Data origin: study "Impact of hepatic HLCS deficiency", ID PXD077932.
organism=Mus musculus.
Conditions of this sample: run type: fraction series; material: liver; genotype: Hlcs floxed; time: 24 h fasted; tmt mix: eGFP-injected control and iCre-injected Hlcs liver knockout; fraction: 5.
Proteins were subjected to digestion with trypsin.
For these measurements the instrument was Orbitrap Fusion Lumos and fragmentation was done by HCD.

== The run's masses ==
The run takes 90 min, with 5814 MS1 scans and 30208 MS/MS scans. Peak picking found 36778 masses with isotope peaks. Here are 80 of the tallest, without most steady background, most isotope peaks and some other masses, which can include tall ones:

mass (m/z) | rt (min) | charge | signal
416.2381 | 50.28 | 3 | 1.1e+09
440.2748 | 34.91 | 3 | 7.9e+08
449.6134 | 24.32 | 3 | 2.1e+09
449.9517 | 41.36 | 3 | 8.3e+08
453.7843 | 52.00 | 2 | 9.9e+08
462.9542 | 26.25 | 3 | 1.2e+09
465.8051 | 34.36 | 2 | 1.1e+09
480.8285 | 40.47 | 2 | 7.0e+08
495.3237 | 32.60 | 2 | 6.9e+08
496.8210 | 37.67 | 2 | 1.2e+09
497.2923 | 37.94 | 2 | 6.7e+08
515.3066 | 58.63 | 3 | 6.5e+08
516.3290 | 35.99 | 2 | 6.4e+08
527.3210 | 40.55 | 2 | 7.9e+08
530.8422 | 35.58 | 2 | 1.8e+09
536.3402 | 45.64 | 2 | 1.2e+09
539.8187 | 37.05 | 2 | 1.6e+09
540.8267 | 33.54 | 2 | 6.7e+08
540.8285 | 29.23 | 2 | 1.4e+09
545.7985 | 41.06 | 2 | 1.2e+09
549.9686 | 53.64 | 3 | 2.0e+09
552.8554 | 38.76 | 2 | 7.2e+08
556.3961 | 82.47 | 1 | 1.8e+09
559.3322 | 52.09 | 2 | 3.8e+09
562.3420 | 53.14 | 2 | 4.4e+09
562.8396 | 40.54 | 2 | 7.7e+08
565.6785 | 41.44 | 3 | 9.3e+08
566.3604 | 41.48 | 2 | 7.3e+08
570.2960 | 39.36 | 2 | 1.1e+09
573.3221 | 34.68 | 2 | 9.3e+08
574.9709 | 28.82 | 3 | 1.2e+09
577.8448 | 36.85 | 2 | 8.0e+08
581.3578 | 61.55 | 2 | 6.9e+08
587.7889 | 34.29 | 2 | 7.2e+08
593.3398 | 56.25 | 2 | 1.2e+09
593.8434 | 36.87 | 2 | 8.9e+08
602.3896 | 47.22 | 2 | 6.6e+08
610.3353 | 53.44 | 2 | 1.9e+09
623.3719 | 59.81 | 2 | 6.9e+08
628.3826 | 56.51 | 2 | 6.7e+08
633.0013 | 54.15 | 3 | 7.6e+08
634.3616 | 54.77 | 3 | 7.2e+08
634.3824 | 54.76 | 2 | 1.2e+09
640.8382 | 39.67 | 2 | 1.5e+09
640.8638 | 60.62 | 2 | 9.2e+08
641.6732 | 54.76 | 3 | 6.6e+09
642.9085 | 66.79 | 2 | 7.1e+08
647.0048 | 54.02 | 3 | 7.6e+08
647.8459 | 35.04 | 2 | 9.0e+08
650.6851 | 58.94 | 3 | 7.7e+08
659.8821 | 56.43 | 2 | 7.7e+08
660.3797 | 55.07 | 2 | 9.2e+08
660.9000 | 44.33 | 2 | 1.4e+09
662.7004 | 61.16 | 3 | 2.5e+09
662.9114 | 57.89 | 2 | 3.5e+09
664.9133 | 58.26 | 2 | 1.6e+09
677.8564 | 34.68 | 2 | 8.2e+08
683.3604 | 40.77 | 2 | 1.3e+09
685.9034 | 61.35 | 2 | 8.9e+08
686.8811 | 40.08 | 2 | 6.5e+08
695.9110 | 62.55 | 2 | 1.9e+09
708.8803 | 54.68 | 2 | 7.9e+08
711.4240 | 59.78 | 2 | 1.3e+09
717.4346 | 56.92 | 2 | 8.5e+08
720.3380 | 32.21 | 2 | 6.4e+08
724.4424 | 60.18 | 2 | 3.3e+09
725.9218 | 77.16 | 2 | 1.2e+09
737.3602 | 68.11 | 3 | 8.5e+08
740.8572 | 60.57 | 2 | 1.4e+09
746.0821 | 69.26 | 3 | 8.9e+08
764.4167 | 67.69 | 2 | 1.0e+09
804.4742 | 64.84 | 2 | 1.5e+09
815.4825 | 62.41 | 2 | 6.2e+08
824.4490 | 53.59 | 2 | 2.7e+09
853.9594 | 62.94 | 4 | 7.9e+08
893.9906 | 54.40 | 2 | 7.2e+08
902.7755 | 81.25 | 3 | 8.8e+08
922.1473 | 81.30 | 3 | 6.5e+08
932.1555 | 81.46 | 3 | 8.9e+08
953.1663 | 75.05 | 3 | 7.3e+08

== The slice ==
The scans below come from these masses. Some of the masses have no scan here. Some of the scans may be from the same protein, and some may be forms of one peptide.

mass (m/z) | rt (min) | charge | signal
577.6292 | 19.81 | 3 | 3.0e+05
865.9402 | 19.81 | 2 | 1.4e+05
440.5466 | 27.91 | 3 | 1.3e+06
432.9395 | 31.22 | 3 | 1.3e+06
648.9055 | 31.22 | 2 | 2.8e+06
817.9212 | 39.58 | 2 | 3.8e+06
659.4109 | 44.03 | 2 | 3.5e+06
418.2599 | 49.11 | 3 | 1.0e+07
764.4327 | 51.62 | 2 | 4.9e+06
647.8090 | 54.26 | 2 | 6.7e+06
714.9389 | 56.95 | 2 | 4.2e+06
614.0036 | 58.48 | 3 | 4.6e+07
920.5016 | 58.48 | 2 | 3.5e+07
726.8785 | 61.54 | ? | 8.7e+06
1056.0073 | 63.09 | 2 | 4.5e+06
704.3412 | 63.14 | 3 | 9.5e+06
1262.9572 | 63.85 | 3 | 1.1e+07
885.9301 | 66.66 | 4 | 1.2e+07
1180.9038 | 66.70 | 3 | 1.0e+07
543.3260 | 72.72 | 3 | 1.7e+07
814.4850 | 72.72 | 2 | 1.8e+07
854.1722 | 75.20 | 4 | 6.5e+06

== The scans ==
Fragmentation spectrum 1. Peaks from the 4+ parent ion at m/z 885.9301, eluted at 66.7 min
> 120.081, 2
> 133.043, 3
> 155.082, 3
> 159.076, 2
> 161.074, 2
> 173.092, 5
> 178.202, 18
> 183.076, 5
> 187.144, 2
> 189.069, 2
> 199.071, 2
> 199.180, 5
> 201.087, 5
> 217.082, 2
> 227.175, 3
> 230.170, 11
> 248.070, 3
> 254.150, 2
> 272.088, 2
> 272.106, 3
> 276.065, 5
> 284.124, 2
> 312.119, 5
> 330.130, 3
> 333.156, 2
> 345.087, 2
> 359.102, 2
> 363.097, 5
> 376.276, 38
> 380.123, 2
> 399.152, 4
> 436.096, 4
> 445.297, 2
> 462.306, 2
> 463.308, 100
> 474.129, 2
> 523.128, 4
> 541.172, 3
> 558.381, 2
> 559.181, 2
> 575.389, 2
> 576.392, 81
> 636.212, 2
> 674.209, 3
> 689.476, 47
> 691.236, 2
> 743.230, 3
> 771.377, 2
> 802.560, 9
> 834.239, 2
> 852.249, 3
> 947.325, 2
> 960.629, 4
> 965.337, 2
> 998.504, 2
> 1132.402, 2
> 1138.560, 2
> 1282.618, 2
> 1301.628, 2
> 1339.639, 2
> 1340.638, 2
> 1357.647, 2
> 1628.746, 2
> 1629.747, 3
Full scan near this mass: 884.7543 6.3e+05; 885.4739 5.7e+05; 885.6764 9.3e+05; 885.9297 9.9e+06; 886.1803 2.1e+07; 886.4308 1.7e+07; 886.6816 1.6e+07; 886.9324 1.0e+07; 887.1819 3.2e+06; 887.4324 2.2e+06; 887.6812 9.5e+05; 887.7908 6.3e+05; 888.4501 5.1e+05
Candidate sequences:
#1 EAESC(cam)DC(cam)LQGFQLTHSLGGGTGSGMGTLLISK(tmt): 90%
Protein: Tubulin beta-4B chain (Tubb4b, P68372) (or a close relative)
Assignments:
376.276	y1 +K(tmt)
463.308	y2 +S
576.392	y3 +I
689.476	y4 +L
802.560	y5 +L
960.629	y7 +GT
201.087	b2 +EA
330.130	b3 +E
852.249	b7
965.337	b8 +L
445.297	y2-H2O
558.381	y3-H2O
183.076	b2-H2O
312.119	b3-H2O
399.152	b4-H2O
559.181	b5-H2O
674.209	b6-H2O
834.239	b7-H2O
947.325	b8-H2O
1132.402	b10-H2O
173.092	a2
159.076	int(GT)
161.074	int(GM-CO)
189.069	int(GM)
199.071	int(ES-H2O)
199.180	int(LL-CO)
217.082	int(ES)
227.175	int(LL)
248.070	int(SC(cam))
276.065	int(C(cam)D)
333.156	int(QGF)
345.087	int(SC(cam)D-H2O)
363.097	int(SC(cam)D)
436.096	int(C(cam)DC(cam))
523.128	int(SC(cam)DC(cam))
120.081	imm. F
133.043	imm. C(cam)
230.170	whole tag

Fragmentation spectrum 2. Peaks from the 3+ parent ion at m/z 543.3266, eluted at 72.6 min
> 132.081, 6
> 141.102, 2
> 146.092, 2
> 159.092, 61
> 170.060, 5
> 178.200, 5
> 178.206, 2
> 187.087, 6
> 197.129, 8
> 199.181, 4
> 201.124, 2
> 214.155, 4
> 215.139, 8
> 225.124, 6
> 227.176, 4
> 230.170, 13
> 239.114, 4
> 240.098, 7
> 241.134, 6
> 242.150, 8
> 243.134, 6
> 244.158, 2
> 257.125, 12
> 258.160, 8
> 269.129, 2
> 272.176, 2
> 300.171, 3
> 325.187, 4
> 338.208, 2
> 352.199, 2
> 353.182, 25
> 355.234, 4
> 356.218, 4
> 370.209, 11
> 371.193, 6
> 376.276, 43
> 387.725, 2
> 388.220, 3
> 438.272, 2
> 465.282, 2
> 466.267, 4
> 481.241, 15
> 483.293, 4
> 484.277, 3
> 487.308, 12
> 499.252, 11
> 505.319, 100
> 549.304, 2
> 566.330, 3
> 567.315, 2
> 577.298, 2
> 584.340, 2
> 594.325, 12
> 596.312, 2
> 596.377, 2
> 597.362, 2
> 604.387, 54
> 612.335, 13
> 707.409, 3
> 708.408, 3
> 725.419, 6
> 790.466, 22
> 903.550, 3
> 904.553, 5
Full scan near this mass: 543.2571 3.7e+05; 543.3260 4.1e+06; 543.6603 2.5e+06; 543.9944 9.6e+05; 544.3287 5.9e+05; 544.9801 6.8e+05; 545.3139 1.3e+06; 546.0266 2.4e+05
Candidate sequences:
#1 ELQQILIWVEK(tmt): 99%
Protein: Cytochrome P450 4A14 (Cyp4a14, O35728)
Assignments:
376.276	y1 +K(tmt)
505.319	y2 +E
604.387	y3 +V
790.466	y4 +W
903.550	y5 +I
243.134	b2 +EL
371.193	b3 +Q
499.252	b4 +Q
612.335	b5 +I
725.419	b6 +L
487.308	y2-H2O
244.158	y2-H2O(2+)
225.124	b2-H2O
353.182	b3-H2O
481.241	b4-H2O
594.325	b5-H2O
707.409	b6-H2O
215.139	a2
584.340	a5
199.181	int(IL-CO)
214.155	int(LQ-CO)
227.176	int(IL)
242.150	int(LQ)
257.125	int(QQ)
272.176	int(IW-CO)
300.171	int(IW)
355.234	int(QIL)
370.209	int(LQQ)
483.293	int(LQQI)
159.092	imm. W
230.170	whole tag

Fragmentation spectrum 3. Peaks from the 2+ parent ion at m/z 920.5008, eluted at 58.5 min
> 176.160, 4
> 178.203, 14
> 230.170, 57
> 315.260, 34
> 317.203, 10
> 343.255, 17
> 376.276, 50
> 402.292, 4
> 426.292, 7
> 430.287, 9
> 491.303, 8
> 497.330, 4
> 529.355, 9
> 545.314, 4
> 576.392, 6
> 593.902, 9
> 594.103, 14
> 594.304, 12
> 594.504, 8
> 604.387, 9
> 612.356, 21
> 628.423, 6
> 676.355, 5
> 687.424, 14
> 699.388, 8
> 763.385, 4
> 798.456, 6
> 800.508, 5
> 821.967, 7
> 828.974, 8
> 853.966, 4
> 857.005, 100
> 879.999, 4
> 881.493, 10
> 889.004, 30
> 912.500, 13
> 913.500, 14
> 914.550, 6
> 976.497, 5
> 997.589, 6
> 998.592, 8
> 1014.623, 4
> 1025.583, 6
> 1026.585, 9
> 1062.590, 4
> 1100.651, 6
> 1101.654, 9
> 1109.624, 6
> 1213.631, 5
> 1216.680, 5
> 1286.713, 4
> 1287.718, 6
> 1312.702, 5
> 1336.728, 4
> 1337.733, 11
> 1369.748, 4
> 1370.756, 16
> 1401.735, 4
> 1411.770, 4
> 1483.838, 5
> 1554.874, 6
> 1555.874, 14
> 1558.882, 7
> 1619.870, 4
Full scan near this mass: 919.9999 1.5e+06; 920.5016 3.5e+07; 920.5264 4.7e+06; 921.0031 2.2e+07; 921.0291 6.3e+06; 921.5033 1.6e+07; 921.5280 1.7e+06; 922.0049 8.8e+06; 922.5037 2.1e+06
Candidate sequences:
#1 (tmt)-IM(ox)ADSVNIM(ox)LDK(tmt): 99%
Protein: Cytochrome P450 4A14 (Cyp4a14, O35728)
Assignments:
376.276	y1 +K(tmt)
491.303	y2 +D
604.387	y3 +L
343.255	b1 +(tmt)-I
676.355	b4 +M(ox)AD
763.385	b5 +S
976.497	b7 +VN
687.424	y4-CH4SO
800.508	y5-CH4SO
914.550	y6-CH4SO
1100.651	y8-CH4SO
1286.713	y10-CH4SO
426.292	b2-CH4SO
497.330	b3-CH4SO
612.356	b4-CH4SO
699.388	b5-CH4SO
798.456	b6-CH4SO
912.500	b7-CH4SO
1025.583	b8-CH4SO
315.260	a1
230.170	whole tag
913.500	b7-CH4SO M+1
1287.718	y10-CH4SO M+1

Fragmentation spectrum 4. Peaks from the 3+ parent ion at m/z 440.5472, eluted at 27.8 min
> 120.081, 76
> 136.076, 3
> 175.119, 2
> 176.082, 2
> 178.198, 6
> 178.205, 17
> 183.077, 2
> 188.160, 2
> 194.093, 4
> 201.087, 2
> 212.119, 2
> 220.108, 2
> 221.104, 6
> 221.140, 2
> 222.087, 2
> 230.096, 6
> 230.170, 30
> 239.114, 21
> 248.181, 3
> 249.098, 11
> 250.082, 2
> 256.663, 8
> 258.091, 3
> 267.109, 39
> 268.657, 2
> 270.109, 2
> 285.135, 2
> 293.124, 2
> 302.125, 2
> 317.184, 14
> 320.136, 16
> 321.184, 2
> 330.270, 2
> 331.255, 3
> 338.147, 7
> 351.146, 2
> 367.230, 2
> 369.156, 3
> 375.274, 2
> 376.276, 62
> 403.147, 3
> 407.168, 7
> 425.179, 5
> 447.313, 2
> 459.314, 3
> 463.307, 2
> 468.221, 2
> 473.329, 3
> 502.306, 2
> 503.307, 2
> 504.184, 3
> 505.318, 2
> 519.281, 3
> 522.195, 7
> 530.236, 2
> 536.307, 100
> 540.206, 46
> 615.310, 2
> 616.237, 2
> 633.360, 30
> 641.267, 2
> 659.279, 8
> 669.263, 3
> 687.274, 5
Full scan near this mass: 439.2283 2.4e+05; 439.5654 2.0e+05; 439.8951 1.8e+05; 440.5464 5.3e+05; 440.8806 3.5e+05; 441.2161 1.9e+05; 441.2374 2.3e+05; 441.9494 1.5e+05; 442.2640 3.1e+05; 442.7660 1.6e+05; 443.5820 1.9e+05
Candidate sequences:
#1 HEASDFPC(cam)K(tmt): 99%
Protein: Tyrosine-protein phosphatase non-receptor type 1 (Ptpn1, P35821)
Assignments:
376.276	y1 +K(tmt)
536.307	y2 +C(cam)
268.657	y2(2+)
633.360	y3 +P
317.184	y3(2+)
267.109	b2 +HE
338.147	b3 +A
425.179	b4 +S
540.206	b5 +D
687.274	b6 +F
519.281	y2-NH3
249.098	b2-H2O
320.136	b3-H2O
407.168	b4-H2O
522.195	b5-H2O
669.263	b6-H2O
239.114	a2
659.279	a6
183.077	int(EA-H2O)
201.087	int(EA)
230.096	int(PC(cam)-CO)
258.091	int(PC(cam))
403.147	int(EASD)
120.081	imm. F
230.170	whole tag

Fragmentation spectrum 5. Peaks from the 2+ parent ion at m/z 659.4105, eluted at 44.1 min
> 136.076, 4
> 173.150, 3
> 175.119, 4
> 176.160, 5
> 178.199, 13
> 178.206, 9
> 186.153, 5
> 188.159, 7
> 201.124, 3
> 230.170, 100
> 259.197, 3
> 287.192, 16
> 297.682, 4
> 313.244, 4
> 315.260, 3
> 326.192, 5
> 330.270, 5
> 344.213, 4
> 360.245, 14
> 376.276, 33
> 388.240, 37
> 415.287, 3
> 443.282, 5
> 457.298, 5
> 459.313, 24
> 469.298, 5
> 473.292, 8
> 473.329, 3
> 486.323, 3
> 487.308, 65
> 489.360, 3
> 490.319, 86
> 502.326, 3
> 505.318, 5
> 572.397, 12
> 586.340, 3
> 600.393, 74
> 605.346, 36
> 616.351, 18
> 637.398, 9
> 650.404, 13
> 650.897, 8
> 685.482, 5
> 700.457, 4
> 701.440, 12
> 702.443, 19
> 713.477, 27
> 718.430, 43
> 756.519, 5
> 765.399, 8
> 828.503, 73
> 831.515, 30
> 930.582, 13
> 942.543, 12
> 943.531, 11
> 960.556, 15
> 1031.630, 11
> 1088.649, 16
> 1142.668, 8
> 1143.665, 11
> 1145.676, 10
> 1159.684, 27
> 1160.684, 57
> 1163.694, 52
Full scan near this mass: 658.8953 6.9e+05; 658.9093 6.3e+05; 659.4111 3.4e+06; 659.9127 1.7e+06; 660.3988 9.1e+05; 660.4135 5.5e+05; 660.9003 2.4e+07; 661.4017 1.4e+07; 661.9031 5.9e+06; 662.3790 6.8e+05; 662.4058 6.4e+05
Candidate sequences:
#1 (tmt)-GTVIIDNK(tmt): 99%
Protein: Serine/threonine-protein kinase 16 (Stk16, O88697)
Assignments:
376.276	y1 +K(tmt)
490.319	y2 +N
605.346	y3 +D
718.430	y4 +I
831.515	y5 +I
930.582	y6 +V
1031.630	y7 +T
287.192	b1 +(tmt)-G
388.240	b2 +T
487.308	b3 +V
600.393	b4 +I
713.477	b5 +I
828.503	b6 +D
942.543	b7 +N
473.292	y2-NH3
469.298	b3-H2O
259.197	a1
360.245	a2
459.313	a3
572.397	a4
685.482	a5
650.404	precursor-H2O(2+)
650.897	precursor-NH3(2+)
201.124	int(TV)
230.170	whole tag

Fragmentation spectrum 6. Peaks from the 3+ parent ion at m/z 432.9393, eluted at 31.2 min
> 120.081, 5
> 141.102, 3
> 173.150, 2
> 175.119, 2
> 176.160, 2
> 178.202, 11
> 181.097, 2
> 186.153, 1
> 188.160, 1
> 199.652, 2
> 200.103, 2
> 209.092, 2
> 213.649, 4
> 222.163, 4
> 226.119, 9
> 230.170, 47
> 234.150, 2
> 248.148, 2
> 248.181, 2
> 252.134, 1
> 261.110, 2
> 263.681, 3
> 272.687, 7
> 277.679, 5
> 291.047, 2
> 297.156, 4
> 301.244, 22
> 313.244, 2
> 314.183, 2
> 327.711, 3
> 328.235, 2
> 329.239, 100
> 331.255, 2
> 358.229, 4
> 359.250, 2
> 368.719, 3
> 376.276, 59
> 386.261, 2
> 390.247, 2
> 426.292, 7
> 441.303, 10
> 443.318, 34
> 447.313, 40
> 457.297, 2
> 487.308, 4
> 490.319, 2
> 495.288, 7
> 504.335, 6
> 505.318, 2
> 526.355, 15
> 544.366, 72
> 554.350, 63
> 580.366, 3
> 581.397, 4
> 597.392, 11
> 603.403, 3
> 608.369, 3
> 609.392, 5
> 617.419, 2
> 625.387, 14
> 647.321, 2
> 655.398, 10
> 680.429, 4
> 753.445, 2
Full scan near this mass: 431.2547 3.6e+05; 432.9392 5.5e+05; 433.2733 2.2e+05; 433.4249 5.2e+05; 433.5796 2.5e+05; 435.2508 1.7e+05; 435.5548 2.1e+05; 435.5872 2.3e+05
Candidate sequences:
#1 (tmt)-VPQAQPAK(tmt): 99%
Protein: Double-stranded RNA-binding protein Staufen homolog 1 (Stau1, Q9Z108)
Assignments:
376.276	y1 +K(tmt)
447.313	y2 +A
544.366	y3 +P
272.687	y3(2+)
329.239	b1 +(tmt)-V
426.292	b2 +P
554.350	b3 +Q
625.387	b4 +A
753.445	b5 +Q
359.250	y1-NH3
655.398	y4-NH3
301.244	a1
526.355	a3
597.392	a4
200.103	int(QA)
226.119	int(PQ)
297.156	int(PQA)
230.170	whole tag

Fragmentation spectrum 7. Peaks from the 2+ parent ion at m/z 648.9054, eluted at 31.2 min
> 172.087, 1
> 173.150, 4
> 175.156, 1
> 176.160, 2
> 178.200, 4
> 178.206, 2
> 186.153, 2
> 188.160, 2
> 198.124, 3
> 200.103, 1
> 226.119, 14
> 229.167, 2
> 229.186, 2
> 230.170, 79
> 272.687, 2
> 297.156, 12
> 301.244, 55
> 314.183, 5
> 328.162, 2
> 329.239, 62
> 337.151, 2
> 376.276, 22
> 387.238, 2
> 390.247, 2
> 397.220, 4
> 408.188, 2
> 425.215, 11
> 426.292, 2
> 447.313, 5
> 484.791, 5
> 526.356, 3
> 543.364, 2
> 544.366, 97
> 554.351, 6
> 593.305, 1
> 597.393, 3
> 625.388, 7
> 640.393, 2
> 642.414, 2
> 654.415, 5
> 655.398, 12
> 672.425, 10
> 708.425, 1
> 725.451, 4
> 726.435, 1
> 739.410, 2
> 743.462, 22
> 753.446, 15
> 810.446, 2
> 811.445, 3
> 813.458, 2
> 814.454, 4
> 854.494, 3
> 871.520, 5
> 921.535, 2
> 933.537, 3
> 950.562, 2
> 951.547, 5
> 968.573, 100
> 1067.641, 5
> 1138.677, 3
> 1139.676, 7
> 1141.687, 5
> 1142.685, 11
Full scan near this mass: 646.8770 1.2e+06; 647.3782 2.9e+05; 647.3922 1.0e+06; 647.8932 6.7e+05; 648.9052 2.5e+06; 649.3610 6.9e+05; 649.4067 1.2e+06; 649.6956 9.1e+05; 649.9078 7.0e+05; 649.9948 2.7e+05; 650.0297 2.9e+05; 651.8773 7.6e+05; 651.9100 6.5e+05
Same neutral mass as scan 6, at another charge and at about the same time. Recurring here: that scan's b1, b2, b3, b4, b5, y1, y2 and y3.
Candidate sequences:
#1 (tmt)-VPQAQPAK(tmt): 99%
Protein: Double-stranded RNA-binding protein Staufen homolog 1 (Stau1, Q9Z108)
Assignments:
376.276	y1 +K(tmt)
447.313	y2 +A
544.366	y3 +P
672.425	y4 +Q
743.462	y5 +A
871.520	y6 +Q
968.573	y7 +P
484.791	y7(2+)
329.239	b1 +(tmt)-V
426.292	b2 +P
554.351	b3 +Q
625.388	b4 +A
753.446	b5 +Q
921.535	b7 +PA
654.415	y4-H2O
655.398	y4-NH3
726.435	y5-NH3
854.494	y6-NH3
951.547	y7-NH3
301.244	a1
526.356	a3
597.393	a4
725.451	a5
640.393	precursor-NH3(2+)
198.124	int(PQ-CO)
200.103	int(QA)
226.119	int(PQ)
297.156	int(PQA)
328.162	int(QAQ)
425.215	int(PQAQ)
593.305	int(PQAQPA)
230.170	whole tag

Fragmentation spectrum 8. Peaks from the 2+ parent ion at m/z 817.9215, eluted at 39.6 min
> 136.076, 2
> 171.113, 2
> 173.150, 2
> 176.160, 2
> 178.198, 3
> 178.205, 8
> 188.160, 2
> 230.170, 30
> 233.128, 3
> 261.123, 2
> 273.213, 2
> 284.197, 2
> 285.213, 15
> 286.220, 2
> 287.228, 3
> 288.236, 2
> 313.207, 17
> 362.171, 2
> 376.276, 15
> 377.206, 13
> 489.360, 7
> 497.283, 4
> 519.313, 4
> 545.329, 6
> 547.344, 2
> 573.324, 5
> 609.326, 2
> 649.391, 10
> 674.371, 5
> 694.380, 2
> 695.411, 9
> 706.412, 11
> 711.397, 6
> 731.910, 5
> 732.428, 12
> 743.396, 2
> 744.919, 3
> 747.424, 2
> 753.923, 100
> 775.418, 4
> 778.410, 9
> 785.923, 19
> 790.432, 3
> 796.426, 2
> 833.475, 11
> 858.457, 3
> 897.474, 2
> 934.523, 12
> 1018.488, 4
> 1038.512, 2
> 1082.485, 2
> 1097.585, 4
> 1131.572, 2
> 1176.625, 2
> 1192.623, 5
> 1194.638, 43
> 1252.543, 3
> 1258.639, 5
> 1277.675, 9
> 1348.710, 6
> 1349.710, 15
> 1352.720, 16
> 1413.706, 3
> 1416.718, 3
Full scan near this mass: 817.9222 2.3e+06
Candidate sequences:
#1 (tmt)-M(ox)PYTTM(ox)C(cam)IK(tmt): 90%
Protein: Cytochrome P450 4A14 (Cyp4a14, O35728) (or a close relative)
Assignments:
376.276	y1 +K(tmt)
489.360	y2 +I
649.391	y3 +C(cam)
796.426	y4 +M(ox)
897.474	y5 +T
1258.639	y8 +PYT
377.206	b1 +(tmt)-M(ox)
732.428	y4-CH4SO
778.410	y4-H2O
833.475	y5-CH4SO
934.523	y6-CH4SO
1097.585	y7-CH4SO
1194.638	y8-CH4SO
573.324	b3-CH4SO
674.371	b4-CH4SO
775.418	b5-CH4SO
1082.485	b7-CH4SO
609.326	a3
785.923	precursor-CH4SO(2+)
136.076	imm. Y
230.170	whole tag

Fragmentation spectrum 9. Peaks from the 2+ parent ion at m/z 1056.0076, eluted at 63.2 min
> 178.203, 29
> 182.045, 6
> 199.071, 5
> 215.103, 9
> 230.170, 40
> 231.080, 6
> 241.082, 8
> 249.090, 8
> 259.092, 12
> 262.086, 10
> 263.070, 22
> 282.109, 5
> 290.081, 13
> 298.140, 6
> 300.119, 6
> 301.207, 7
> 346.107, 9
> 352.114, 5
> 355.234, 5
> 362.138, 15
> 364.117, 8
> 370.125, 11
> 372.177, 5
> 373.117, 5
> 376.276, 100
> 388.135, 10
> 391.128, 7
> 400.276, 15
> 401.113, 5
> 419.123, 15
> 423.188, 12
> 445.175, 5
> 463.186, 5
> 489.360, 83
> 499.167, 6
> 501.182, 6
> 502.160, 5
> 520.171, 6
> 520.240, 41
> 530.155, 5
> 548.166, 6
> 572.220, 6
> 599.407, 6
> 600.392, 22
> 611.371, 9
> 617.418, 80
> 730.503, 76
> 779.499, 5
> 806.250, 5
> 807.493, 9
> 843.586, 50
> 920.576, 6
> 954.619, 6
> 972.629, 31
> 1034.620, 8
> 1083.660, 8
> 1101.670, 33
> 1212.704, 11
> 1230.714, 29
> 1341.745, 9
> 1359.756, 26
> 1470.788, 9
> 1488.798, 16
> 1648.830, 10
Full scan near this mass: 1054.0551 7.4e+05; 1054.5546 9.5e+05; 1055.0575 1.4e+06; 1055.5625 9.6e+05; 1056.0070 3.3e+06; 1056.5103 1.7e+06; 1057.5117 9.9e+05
Candidate sequences:
#1 VDM(ox)TC(cam)EEEEELLQLK(tmt): 99%
Protein: Peptidyl-prolyl cis-trans isomerase FKBP8 (Fkbp8, O35465)
Assignments:
376.276	y1 +K(tmt)
489.360	y2 +L
617.418	y3 +Q
730.503	y4 +L
843.586	y5 +L
972.629	y6 +E
1101.670	y7 +E
1230.714	y8 +E
1359.756	y9 +E
1488.798	y10 +E
1648.830	y11 +C(cam)
215.103	b2 +VD
362.138	b3 +M(ox)
463.186	b4 +T
599.407	y3-H2O
600.392	y3-NH3
954.619	y6-H2O
1083.660	y7-H2O
1212.704	y8-H2O
1341.745	y9-H2O
1470.788	y10-H2O
298.140	b3-CH4SO
445.175	b4-H2O
231.080	int(M(ox)T-H2O)
241.082	int(EE-H2O)
249.090	int(M(ox)T)
259.092	int(EE)
262.086	int(TC(cam))
263.070	int(DM(ox))
290.081	int(C(cam)E)
346.107	int(DM(ox)T-H2O)
355.234	int(LLQ)
364.117	int(DM(ox)T)
370.125	int(EEE-H2O)
372.177	int(EEL)
373.117	int(TC(cam)E-H2O)
388.135	int(EEE)
391.128	int(TC(cam)E)
401.113	int(C(cam)EE-H2O)
419.123	int(C(cam)EE)
520.171	int(TC(cam)EE)
548.166	int(C(cam)EEE)
230.170	whole tag

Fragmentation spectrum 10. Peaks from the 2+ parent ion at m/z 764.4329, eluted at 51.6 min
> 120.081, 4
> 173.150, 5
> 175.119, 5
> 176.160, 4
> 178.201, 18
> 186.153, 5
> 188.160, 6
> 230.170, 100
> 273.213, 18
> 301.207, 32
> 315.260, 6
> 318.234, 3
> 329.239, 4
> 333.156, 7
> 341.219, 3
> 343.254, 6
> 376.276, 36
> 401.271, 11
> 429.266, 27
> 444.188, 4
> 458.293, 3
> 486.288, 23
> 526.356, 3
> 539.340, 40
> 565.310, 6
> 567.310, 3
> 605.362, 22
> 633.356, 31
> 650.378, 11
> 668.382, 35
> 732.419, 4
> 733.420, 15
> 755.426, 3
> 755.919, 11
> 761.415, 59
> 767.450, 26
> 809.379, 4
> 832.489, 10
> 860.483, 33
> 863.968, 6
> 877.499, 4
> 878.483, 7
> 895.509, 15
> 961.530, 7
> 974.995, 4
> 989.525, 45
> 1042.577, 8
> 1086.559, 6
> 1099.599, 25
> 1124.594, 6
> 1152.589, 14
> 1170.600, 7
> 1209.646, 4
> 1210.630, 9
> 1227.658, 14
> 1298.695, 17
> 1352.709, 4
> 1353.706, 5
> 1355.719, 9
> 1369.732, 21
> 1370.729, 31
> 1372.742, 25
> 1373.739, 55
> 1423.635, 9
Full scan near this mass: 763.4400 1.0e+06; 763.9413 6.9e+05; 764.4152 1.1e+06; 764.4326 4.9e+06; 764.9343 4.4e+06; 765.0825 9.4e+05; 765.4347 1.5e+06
Candidate sequences:
#1 (tmt)-AQGFQVEYK(tmt): 99%
Protein: Double-stranded RNA-binding protein Staufen homolog 1 (Stau1, Q9Z108)
Assignments:
376.276	y1 +K(tmt)
539.340	y2 +Y
668.382	y3 +E
767.450	y4 +V
895.509	y5 +Q
1042.577	y6 +F
1099.599	y7 +G
1227.658	y8 +Q
301.207	b1 +(tmt)-A
429.266	b2 +Q
486.288	b3 +G
633.356	b4 +F
761.415	b5 +Q
860.483	b6 +V
989.525	b7 +E
1152.589	b8 +Y
877.499	y5-H2O
878.483	y5-NH3
1209.646	y8-H2O
1210.630	y8-NH3
273.213	a1
401.271	a2
458.293	a3
605.362	a4
733.420	a5
832.489	a6
961.530	a7
1124.594	a8
755.426	precursor-H2O(2+)
755.919	precursor-NH3(2+)
333.156	int(QGF)
120.081	imm. F
230.170	whole tag

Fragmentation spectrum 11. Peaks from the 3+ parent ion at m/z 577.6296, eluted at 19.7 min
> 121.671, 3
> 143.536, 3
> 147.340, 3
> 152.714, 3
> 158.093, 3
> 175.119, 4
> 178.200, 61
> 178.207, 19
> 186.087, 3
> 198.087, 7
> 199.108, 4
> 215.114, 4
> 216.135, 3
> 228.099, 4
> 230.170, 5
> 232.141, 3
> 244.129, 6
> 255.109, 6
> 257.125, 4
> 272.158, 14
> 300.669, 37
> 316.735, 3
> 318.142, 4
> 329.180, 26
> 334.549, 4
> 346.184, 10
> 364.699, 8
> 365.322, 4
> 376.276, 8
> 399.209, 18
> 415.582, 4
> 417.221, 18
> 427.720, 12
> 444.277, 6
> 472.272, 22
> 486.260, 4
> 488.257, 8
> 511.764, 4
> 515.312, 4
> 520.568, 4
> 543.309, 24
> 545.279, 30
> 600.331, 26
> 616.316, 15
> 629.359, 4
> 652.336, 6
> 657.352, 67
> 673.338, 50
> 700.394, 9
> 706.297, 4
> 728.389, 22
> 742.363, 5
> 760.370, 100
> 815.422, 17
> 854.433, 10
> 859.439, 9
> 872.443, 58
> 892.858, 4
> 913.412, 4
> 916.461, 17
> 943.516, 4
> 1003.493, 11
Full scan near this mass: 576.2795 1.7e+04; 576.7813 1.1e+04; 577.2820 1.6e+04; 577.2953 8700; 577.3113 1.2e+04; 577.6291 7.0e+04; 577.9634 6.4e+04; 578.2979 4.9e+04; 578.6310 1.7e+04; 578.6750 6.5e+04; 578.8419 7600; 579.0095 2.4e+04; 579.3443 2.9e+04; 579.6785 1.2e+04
Candidate sequences:
#1 (tmt)-GGGAAGGASGVSGAGAAGGGR: 99%
Protein: Kelch domain-containing protein 10 (Klhdc10, Q6PAR0)
Assignments:
175.119	y1 +R
232.141	y2 +G
346.184	y4 +GG
417.221	y5 +A
488.257	y6 +A
545.279	y7 +G
616.316	y8 +A
673.338	y9 +G
760.370	y10 +S
859.439	y11 +V
916.461	y12 +G
1003.493	y13 +S
472.272	b4
543.309	b5 +A
600.331	b6 +G
657.352	b7 +G
728.389	b8 +A
815.422	b9 +S
872.443	b10 +G
158.093	y1-NH3
215.114	y2-NH3
742.363	y10-H2O
854.433	b10-H2O
444.277	a4
515.312	a5
629.359	a7
700.394	a8
186.087	int(GGA)
244.129	int(SGV)
257.125	int(GGAA)
230.170	whole tag

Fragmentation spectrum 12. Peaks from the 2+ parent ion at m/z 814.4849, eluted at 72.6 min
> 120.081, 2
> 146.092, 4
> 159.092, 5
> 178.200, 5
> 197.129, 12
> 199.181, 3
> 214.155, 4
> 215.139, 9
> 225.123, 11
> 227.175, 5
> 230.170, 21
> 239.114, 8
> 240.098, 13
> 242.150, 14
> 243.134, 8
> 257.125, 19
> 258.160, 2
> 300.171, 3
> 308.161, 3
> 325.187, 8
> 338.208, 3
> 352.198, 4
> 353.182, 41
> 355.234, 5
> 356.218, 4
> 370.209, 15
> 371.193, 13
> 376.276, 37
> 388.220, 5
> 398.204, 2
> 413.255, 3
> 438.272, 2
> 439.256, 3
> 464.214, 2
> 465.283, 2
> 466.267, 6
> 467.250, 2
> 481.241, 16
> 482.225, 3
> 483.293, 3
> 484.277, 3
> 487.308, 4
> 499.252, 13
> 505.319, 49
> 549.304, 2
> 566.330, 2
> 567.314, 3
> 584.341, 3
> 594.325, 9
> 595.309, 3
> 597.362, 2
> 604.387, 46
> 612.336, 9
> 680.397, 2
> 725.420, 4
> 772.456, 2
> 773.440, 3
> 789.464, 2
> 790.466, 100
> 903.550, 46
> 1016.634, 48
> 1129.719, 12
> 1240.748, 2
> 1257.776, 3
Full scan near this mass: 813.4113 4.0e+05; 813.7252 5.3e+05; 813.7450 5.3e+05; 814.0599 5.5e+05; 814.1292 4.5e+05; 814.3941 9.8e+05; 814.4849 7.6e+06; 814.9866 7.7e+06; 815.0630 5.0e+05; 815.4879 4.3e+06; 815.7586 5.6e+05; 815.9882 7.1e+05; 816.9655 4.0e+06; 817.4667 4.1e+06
The same neutral mass as scan 2, in a different charge state and at about the same time. Shared peaks include that scan's b4, b5, b6, y1, y2, y3, y4 and y5.
Candidate sequences:
#1 ELQQILIWVEK(tmt): 99%
Protein: Cytochrome P450 4A14 (Cyp4a14, O35728)
Assignments:
376.276	y1 +K(tmt)
505.319	y2 +E
604.387	y3 +V
790.466	y4 +W
903.550	y5 +I
1016.634	y6 +L
1129.719	y7 +I
1257.776	y8 +Q
243.134	b2 +EL
371.193	b3 +Q
499.252	b4 +Q
612.336	b5 +I
725.420	b6 +L
487.308	y2-H2O
772.456	y4-H2O
773.440	y4-NH3
1240.748	y8-NH3
225.123	b2-H2O
353.182	b3-H2O
481.241	b4-H2O
482.225	b4-NH3
594.325	b5-H2O
595.309	b5-NH3
215.139	a2
584.341	a5
199.181	int(IL-CO)
214.155	int(LQ-CO)
227.175	int(IL)
242.150	int(LQ)
257.125	int(QQ)
300.171	int(IW)
355.234	int(QIL)
370.209	int(LQQ)
413.255	int(LIW)
483.293	int(LQQI)
159.092	imm. W
230.170	whole tag

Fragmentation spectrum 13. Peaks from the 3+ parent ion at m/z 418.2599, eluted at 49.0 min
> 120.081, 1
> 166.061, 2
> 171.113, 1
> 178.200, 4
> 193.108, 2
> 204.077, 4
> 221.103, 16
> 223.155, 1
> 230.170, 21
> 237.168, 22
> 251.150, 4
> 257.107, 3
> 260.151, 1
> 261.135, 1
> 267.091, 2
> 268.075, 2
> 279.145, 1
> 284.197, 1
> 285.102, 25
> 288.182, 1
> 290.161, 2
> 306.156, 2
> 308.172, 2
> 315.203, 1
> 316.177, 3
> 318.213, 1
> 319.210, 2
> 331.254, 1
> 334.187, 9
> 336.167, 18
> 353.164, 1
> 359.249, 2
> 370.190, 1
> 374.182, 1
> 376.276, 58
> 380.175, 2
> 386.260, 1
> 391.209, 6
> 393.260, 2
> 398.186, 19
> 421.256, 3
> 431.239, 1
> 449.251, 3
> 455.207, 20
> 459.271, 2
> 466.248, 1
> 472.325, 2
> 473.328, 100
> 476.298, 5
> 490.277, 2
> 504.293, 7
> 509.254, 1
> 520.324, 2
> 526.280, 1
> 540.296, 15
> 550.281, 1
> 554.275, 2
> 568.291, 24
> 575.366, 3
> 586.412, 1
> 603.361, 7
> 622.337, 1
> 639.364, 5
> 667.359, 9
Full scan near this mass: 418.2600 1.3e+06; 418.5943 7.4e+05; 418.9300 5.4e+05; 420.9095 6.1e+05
Candidate sequences:
#1 M(ox)HLGLVIPK(tmt): 90%
#2 MH(ox)LGLVIPK(tmt): 10%
The peaks do not settle the modification site.
Protein: Aspartyl/asparaginyl beta-hydroxylase (Asph, Q8BSY0)
Assignments for the first candidate:
376.276	y1 +K(tmt)
473.328	y2 +P
237.168	y2(2+)
586.412	y3 +I
285.102	b2 +M(ox)H
398.186	b3 +L
455.207	b4 +G
568.291	b5 +L
667.359	b6 +V
334.187	b6(2+)
359.249	y1-NH3
221.103	b2-CH4SO
267.091	b2-H2O
380.175	b3-H2O
391.209	b4-CH4SO
504.293	b5-CH4SO
550.281	b5-H2O
603.361	b6-CH4SO
257.107	a2
370.190	a3
540.296	a5
639.364	a6
171.113	int(LG)
223.155	int(HL-CO)
251.150	int(HL)
284.197	int(LGL)
308.172	int(HLG)
421.256	int(HLGL)
230.170	whole tag

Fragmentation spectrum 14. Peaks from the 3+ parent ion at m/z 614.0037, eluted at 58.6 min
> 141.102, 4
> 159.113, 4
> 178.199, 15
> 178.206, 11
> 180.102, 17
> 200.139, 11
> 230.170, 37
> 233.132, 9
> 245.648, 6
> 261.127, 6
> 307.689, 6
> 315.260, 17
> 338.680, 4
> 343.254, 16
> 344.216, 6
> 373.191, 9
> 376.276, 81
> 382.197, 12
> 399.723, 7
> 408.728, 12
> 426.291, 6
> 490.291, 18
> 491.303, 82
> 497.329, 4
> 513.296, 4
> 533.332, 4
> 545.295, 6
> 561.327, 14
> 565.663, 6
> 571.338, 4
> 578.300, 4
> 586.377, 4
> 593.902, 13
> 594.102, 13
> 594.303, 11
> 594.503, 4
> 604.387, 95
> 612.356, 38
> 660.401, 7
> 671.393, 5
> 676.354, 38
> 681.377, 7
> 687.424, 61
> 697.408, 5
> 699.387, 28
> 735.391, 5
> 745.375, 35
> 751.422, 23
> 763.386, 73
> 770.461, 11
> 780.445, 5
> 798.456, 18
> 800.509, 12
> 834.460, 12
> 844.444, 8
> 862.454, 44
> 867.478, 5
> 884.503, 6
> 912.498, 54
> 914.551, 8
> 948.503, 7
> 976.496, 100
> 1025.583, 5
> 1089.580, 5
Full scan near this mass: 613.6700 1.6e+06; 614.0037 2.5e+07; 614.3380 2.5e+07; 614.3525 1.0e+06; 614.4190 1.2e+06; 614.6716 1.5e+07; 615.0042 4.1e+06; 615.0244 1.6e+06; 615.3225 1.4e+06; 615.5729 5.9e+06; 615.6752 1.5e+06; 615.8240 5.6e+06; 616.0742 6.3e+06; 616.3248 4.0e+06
Same neutral mass as scan 3, in a different charge state and at about the same time. The peaks in common include scan 3's b1, b4, b5, b7, y1, y2 and y3.
Candidate sequences:
#1 (tmt)-IM(ox)ADSVNIM(ox)LDK(tmt): 99%
Protein: Cytochrome P450 4A14 (Cyp4a14, O35728)
Assignments:
376.276	y1 +K(tmt)
491.303	y2 +D
604.387	y3 +L
751.422	y4 +M(ox)
343.254	b1 +(tmt)-I
490.291	b2 +M(ox)
561.327	b3 +A
676.354	b4 +D
763.386	b5 +S
862.454	b6 +V
976.496	b7 +N
1089.580	b8 +I
586.377	y3-H2O
687.424	y4-CH4SO
800.509	y5-CH4SO
914.551	y6-CH4SO
426.291	b2-CH4SO
497.329	b3-CH4SO
612.356	b4-CH4SO
699.387	b5-CH4SO
745.375	b5-H2O
798.456	b6-CH4SO
844.444	b6-H2O
912.498	b7-CH4SO
1025.583	b8-CH4SO
315.260	a1
533.332	a3
735.391	a5
834.460	a6
948.503	a7
233.132	int(IM(ox)-CO)
261.127	int(IM(ox))
230.170	whole tag

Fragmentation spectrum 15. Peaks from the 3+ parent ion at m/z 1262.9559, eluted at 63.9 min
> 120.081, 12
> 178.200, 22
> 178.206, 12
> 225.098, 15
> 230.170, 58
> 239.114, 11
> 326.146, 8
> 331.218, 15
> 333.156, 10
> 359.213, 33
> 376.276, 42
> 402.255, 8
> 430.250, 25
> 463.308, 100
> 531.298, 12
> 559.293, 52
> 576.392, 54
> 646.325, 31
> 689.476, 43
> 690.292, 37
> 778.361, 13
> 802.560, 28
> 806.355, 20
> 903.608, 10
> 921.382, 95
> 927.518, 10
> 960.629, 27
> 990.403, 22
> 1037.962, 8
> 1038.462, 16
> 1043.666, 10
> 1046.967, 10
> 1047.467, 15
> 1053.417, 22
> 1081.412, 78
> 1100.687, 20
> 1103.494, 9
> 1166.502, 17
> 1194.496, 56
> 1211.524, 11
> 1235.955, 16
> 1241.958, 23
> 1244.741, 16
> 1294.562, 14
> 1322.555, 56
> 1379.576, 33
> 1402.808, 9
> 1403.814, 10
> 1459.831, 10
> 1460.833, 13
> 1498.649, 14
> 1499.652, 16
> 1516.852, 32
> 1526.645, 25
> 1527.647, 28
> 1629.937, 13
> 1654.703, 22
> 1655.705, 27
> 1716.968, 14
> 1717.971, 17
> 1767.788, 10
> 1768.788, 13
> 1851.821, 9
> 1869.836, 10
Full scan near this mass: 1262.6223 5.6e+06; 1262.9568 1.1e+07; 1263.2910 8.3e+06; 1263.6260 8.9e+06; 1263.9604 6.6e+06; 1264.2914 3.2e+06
Candidate sequences:
#1 (tmt)-EAESC(cam)DC(cam)LQGFQLTHSLGGGTGSGM(ox)GTLLISK(tmt) with an M+1 precursor: 90%
Protein: Tubulin beta-4B chain (Tubb4b, P68372) (or a close relative)
Assignments:
376.276	y1 +K(tmt)
463.308	y2 +S
576.392	y3 +I
689.476	y4 +L
802.560	y5 +L
903.608	y6 +T
960.629	y7 +G
359.213	b1 +(tmt)-E
430.250	b2 +A
559.293	b3 +E
646.325	b4 +S
806.355	b5 +C(cam)
921.382	b6 +D
1081.412	b7 +C(cam)
1194.496	b8 +L
1322.555	b9 +Q
1379.576	b10 +G
1526.645	b11 +F
1654.703	b12 +Q
1767.788	b13 +L
1046.967	b16(2+) +THS
1043.666	y8-CH4SO
1100.687	y9-CH4SO
1244.741	y11-CH4SO
1402.808	y13-CH4SO
1459.831	y14-CH4SO
1516.852	y15-CH4SO
1629.937	y16-CH4SO
1716.968	y17-CH4SO
1851.821	b14-NH3
1037.962	b16-H2O(2+)
1038.462	b16-NH3(2+)
331.218	a1
402.255	a2
531.298	a3
778.361	a5
1053.417	a7
1166.502	a8
1294.562	a9
1498.649	a11
225.098	int(HS)
239.114	int(TH)
326.146	int(THS)
333.156	int(QGF)
120.081	imm. F
230.170	whole tag
1047.467	b16(2+) M+1
1403.814	y13-CH4SO M+1
1460.833	y14-CH4SO M+1
1499.652	a11 M+1
1527.647	b11 M+1
1655.705	b12 M+1
1717.971	y17-CH4SO M+1
1768.788	b13 M+1

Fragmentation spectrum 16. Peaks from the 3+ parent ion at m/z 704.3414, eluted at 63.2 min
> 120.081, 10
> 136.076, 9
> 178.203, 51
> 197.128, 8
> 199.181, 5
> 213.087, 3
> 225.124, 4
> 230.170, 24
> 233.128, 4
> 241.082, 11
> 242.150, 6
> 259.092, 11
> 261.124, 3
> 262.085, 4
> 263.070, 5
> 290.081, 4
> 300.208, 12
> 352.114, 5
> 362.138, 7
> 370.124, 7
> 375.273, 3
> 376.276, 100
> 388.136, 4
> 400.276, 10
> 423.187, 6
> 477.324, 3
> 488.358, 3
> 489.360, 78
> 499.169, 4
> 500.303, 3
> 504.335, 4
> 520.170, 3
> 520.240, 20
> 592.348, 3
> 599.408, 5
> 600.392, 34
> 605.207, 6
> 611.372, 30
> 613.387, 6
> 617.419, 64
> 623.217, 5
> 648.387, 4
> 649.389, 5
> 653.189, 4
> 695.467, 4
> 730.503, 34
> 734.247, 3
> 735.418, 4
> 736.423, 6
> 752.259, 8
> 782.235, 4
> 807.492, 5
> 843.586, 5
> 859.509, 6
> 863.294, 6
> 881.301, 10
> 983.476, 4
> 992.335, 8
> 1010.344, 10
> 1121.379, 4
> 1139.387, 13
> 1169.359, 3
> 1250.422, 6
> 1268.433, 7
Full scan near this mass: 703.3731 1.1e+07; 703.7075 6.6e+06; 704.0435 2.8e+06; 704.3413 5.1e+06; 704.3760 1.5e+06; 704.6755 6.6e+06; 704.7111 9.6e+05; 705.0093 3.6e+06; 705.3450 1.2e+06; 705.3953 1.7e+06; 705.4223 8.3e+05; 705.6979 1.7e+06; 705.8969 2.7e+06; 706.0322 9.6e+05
The same neutral mass as scan 9, in a different charge state and at about the same time. The peaks in common include that scan's b3, y1, y2, y3, y4 and y5.
Candidate sequences:
#1 VDM(ox)TC(cam)EEEEELLQLK(tmt): 99%
Protein: Peptidyl-prolyl cis-trans isomerase FKBP8 (Fkbp8, O35465)
Assignments:
376.276	y1 +K(tmt)
489.360	y2 +L
617.419	y3 +Q
730.503	y4 +L
843.586	y5 +L
362.138	b3 +VDM(ox)
623.217	b5 +TC(cam)
752.259	b6 +E
881.301	b7 +E
1010.344	b8 +E
1139.387	b9 +E
1268.433	b10 +E
599.408	y3-H2O
600.392	y3-NH3
605.207	b5-H2O
734.247	b6-H2O
863.294	b7-H2O
992.335	b8-H2O
1121.379	b9-H2O
1250.422	b10-H2O
241.082	int(EE-H2O)
242.150	int(LQ)
259.092	int(EE)
262.085	int(TC(cam))
263.070	int(DM(ox))
290.081	int(C(cam)E)
370.124	int(EEE-H2O)
388.136	int(EEE)
520.170	int(TC(cam)EE)
230.170	whole tag

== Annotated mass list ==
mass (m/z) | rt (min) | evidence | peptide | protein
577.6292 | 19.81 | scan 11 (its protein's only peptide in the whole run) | (tmt)-GGGAAGGASGVSGAGAAGGGR | Klhdc10 (rests on one peptide)
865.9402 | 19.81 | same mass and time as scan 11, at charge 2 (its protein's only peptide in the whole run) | (tmt)-GGGAAGGASGVSGAGAAGGGR | Klhdc10 (rests on one peptide)
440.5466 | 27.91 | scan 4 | HEASDFPC(cam)K(tmt) | Ptpn1
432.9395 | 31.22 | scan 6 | (tmt)-VPQAQPAK(tmt) | Stau1
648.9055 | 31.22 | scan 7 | (tmt)-VPQAQPAK(tmt) | Stau1
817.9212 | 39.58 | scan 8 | (tmt)-M(ox)PYTTM(ox)C(cam)IK(tmt) | Cyp4a14 (or a close relative)
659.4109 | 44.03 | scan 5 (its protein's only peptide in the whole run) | (tmt)-GTVIIDNK(tmt) | Stk16 (rests on one peptide)
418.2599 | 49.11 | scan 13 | M(ox)HLGLVIPK(tmt) (site uncertain) | Asph
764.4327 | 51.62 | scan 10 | (tmt)-AQGFQVEYK(tmt) | Stau1
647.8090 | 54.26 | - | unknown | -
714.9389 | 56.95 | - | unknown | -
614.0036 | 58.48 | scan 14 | (tmt)-IM(ox)ADSVNIM(ox)LDK(tmt) | Cyp4a14
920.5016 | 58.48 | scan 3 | (tmt)-IM(ox)ADSVNIM(ox)LDK(tmt) | Cyp4a14
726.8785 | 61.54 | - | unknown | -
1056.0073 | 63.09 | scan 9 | VDM(ox)TC(cam)EEEEELLQLK(tmt) | Fkbp8
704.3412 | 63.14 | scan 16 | VDM(ox)TC(cam)EEEEELLQLK(tmt) | Fkbp8
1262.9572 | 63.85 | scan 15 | (tmt)-EAESC(cam)DC(cam)LQGFQLTHSLGGGTGSGM(ox)GTLLISK(tmt) with an M+1 precursor | Tubb4b (or a close relative)
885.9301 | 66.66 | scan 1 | EAESC(cam)DC(cam)LQGFQLTHSLGGGTGSGMGTLLISK(tmt) | Tubb4b (or a close relative)
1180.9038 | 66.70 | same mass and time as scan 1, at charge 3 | EAESC(cam)DC(cam)LQGFQLTHSLGGGTGSGMGTLLISK(tmt) | Tubb4b (or a close relative)
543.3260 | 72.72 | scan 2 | ELQQILIWVEK(tmt) | Cyp4a14
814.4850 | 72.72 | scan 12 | ELQQILIWVEK(tmt) | Cyp4a14
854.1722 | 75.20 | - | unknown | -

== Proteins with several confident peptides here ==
- Scans 2, 3, 8, 12 and 14: 3 peptides of Cytochrome P450 4A14 (Cyp4a14, O35728). These scans cover residues 68-78, 158-169 and 366-374 of its 507 residues. 1 of the peptides could also come from a close relative.
- Scans 6, 7 and 10: 2 peptides of Double-stranded RNA-binding protein Staufen homolog 1 (Stau1, Q9Z108). These scans cover residues 266-273 and 409-417 of its 487 residues.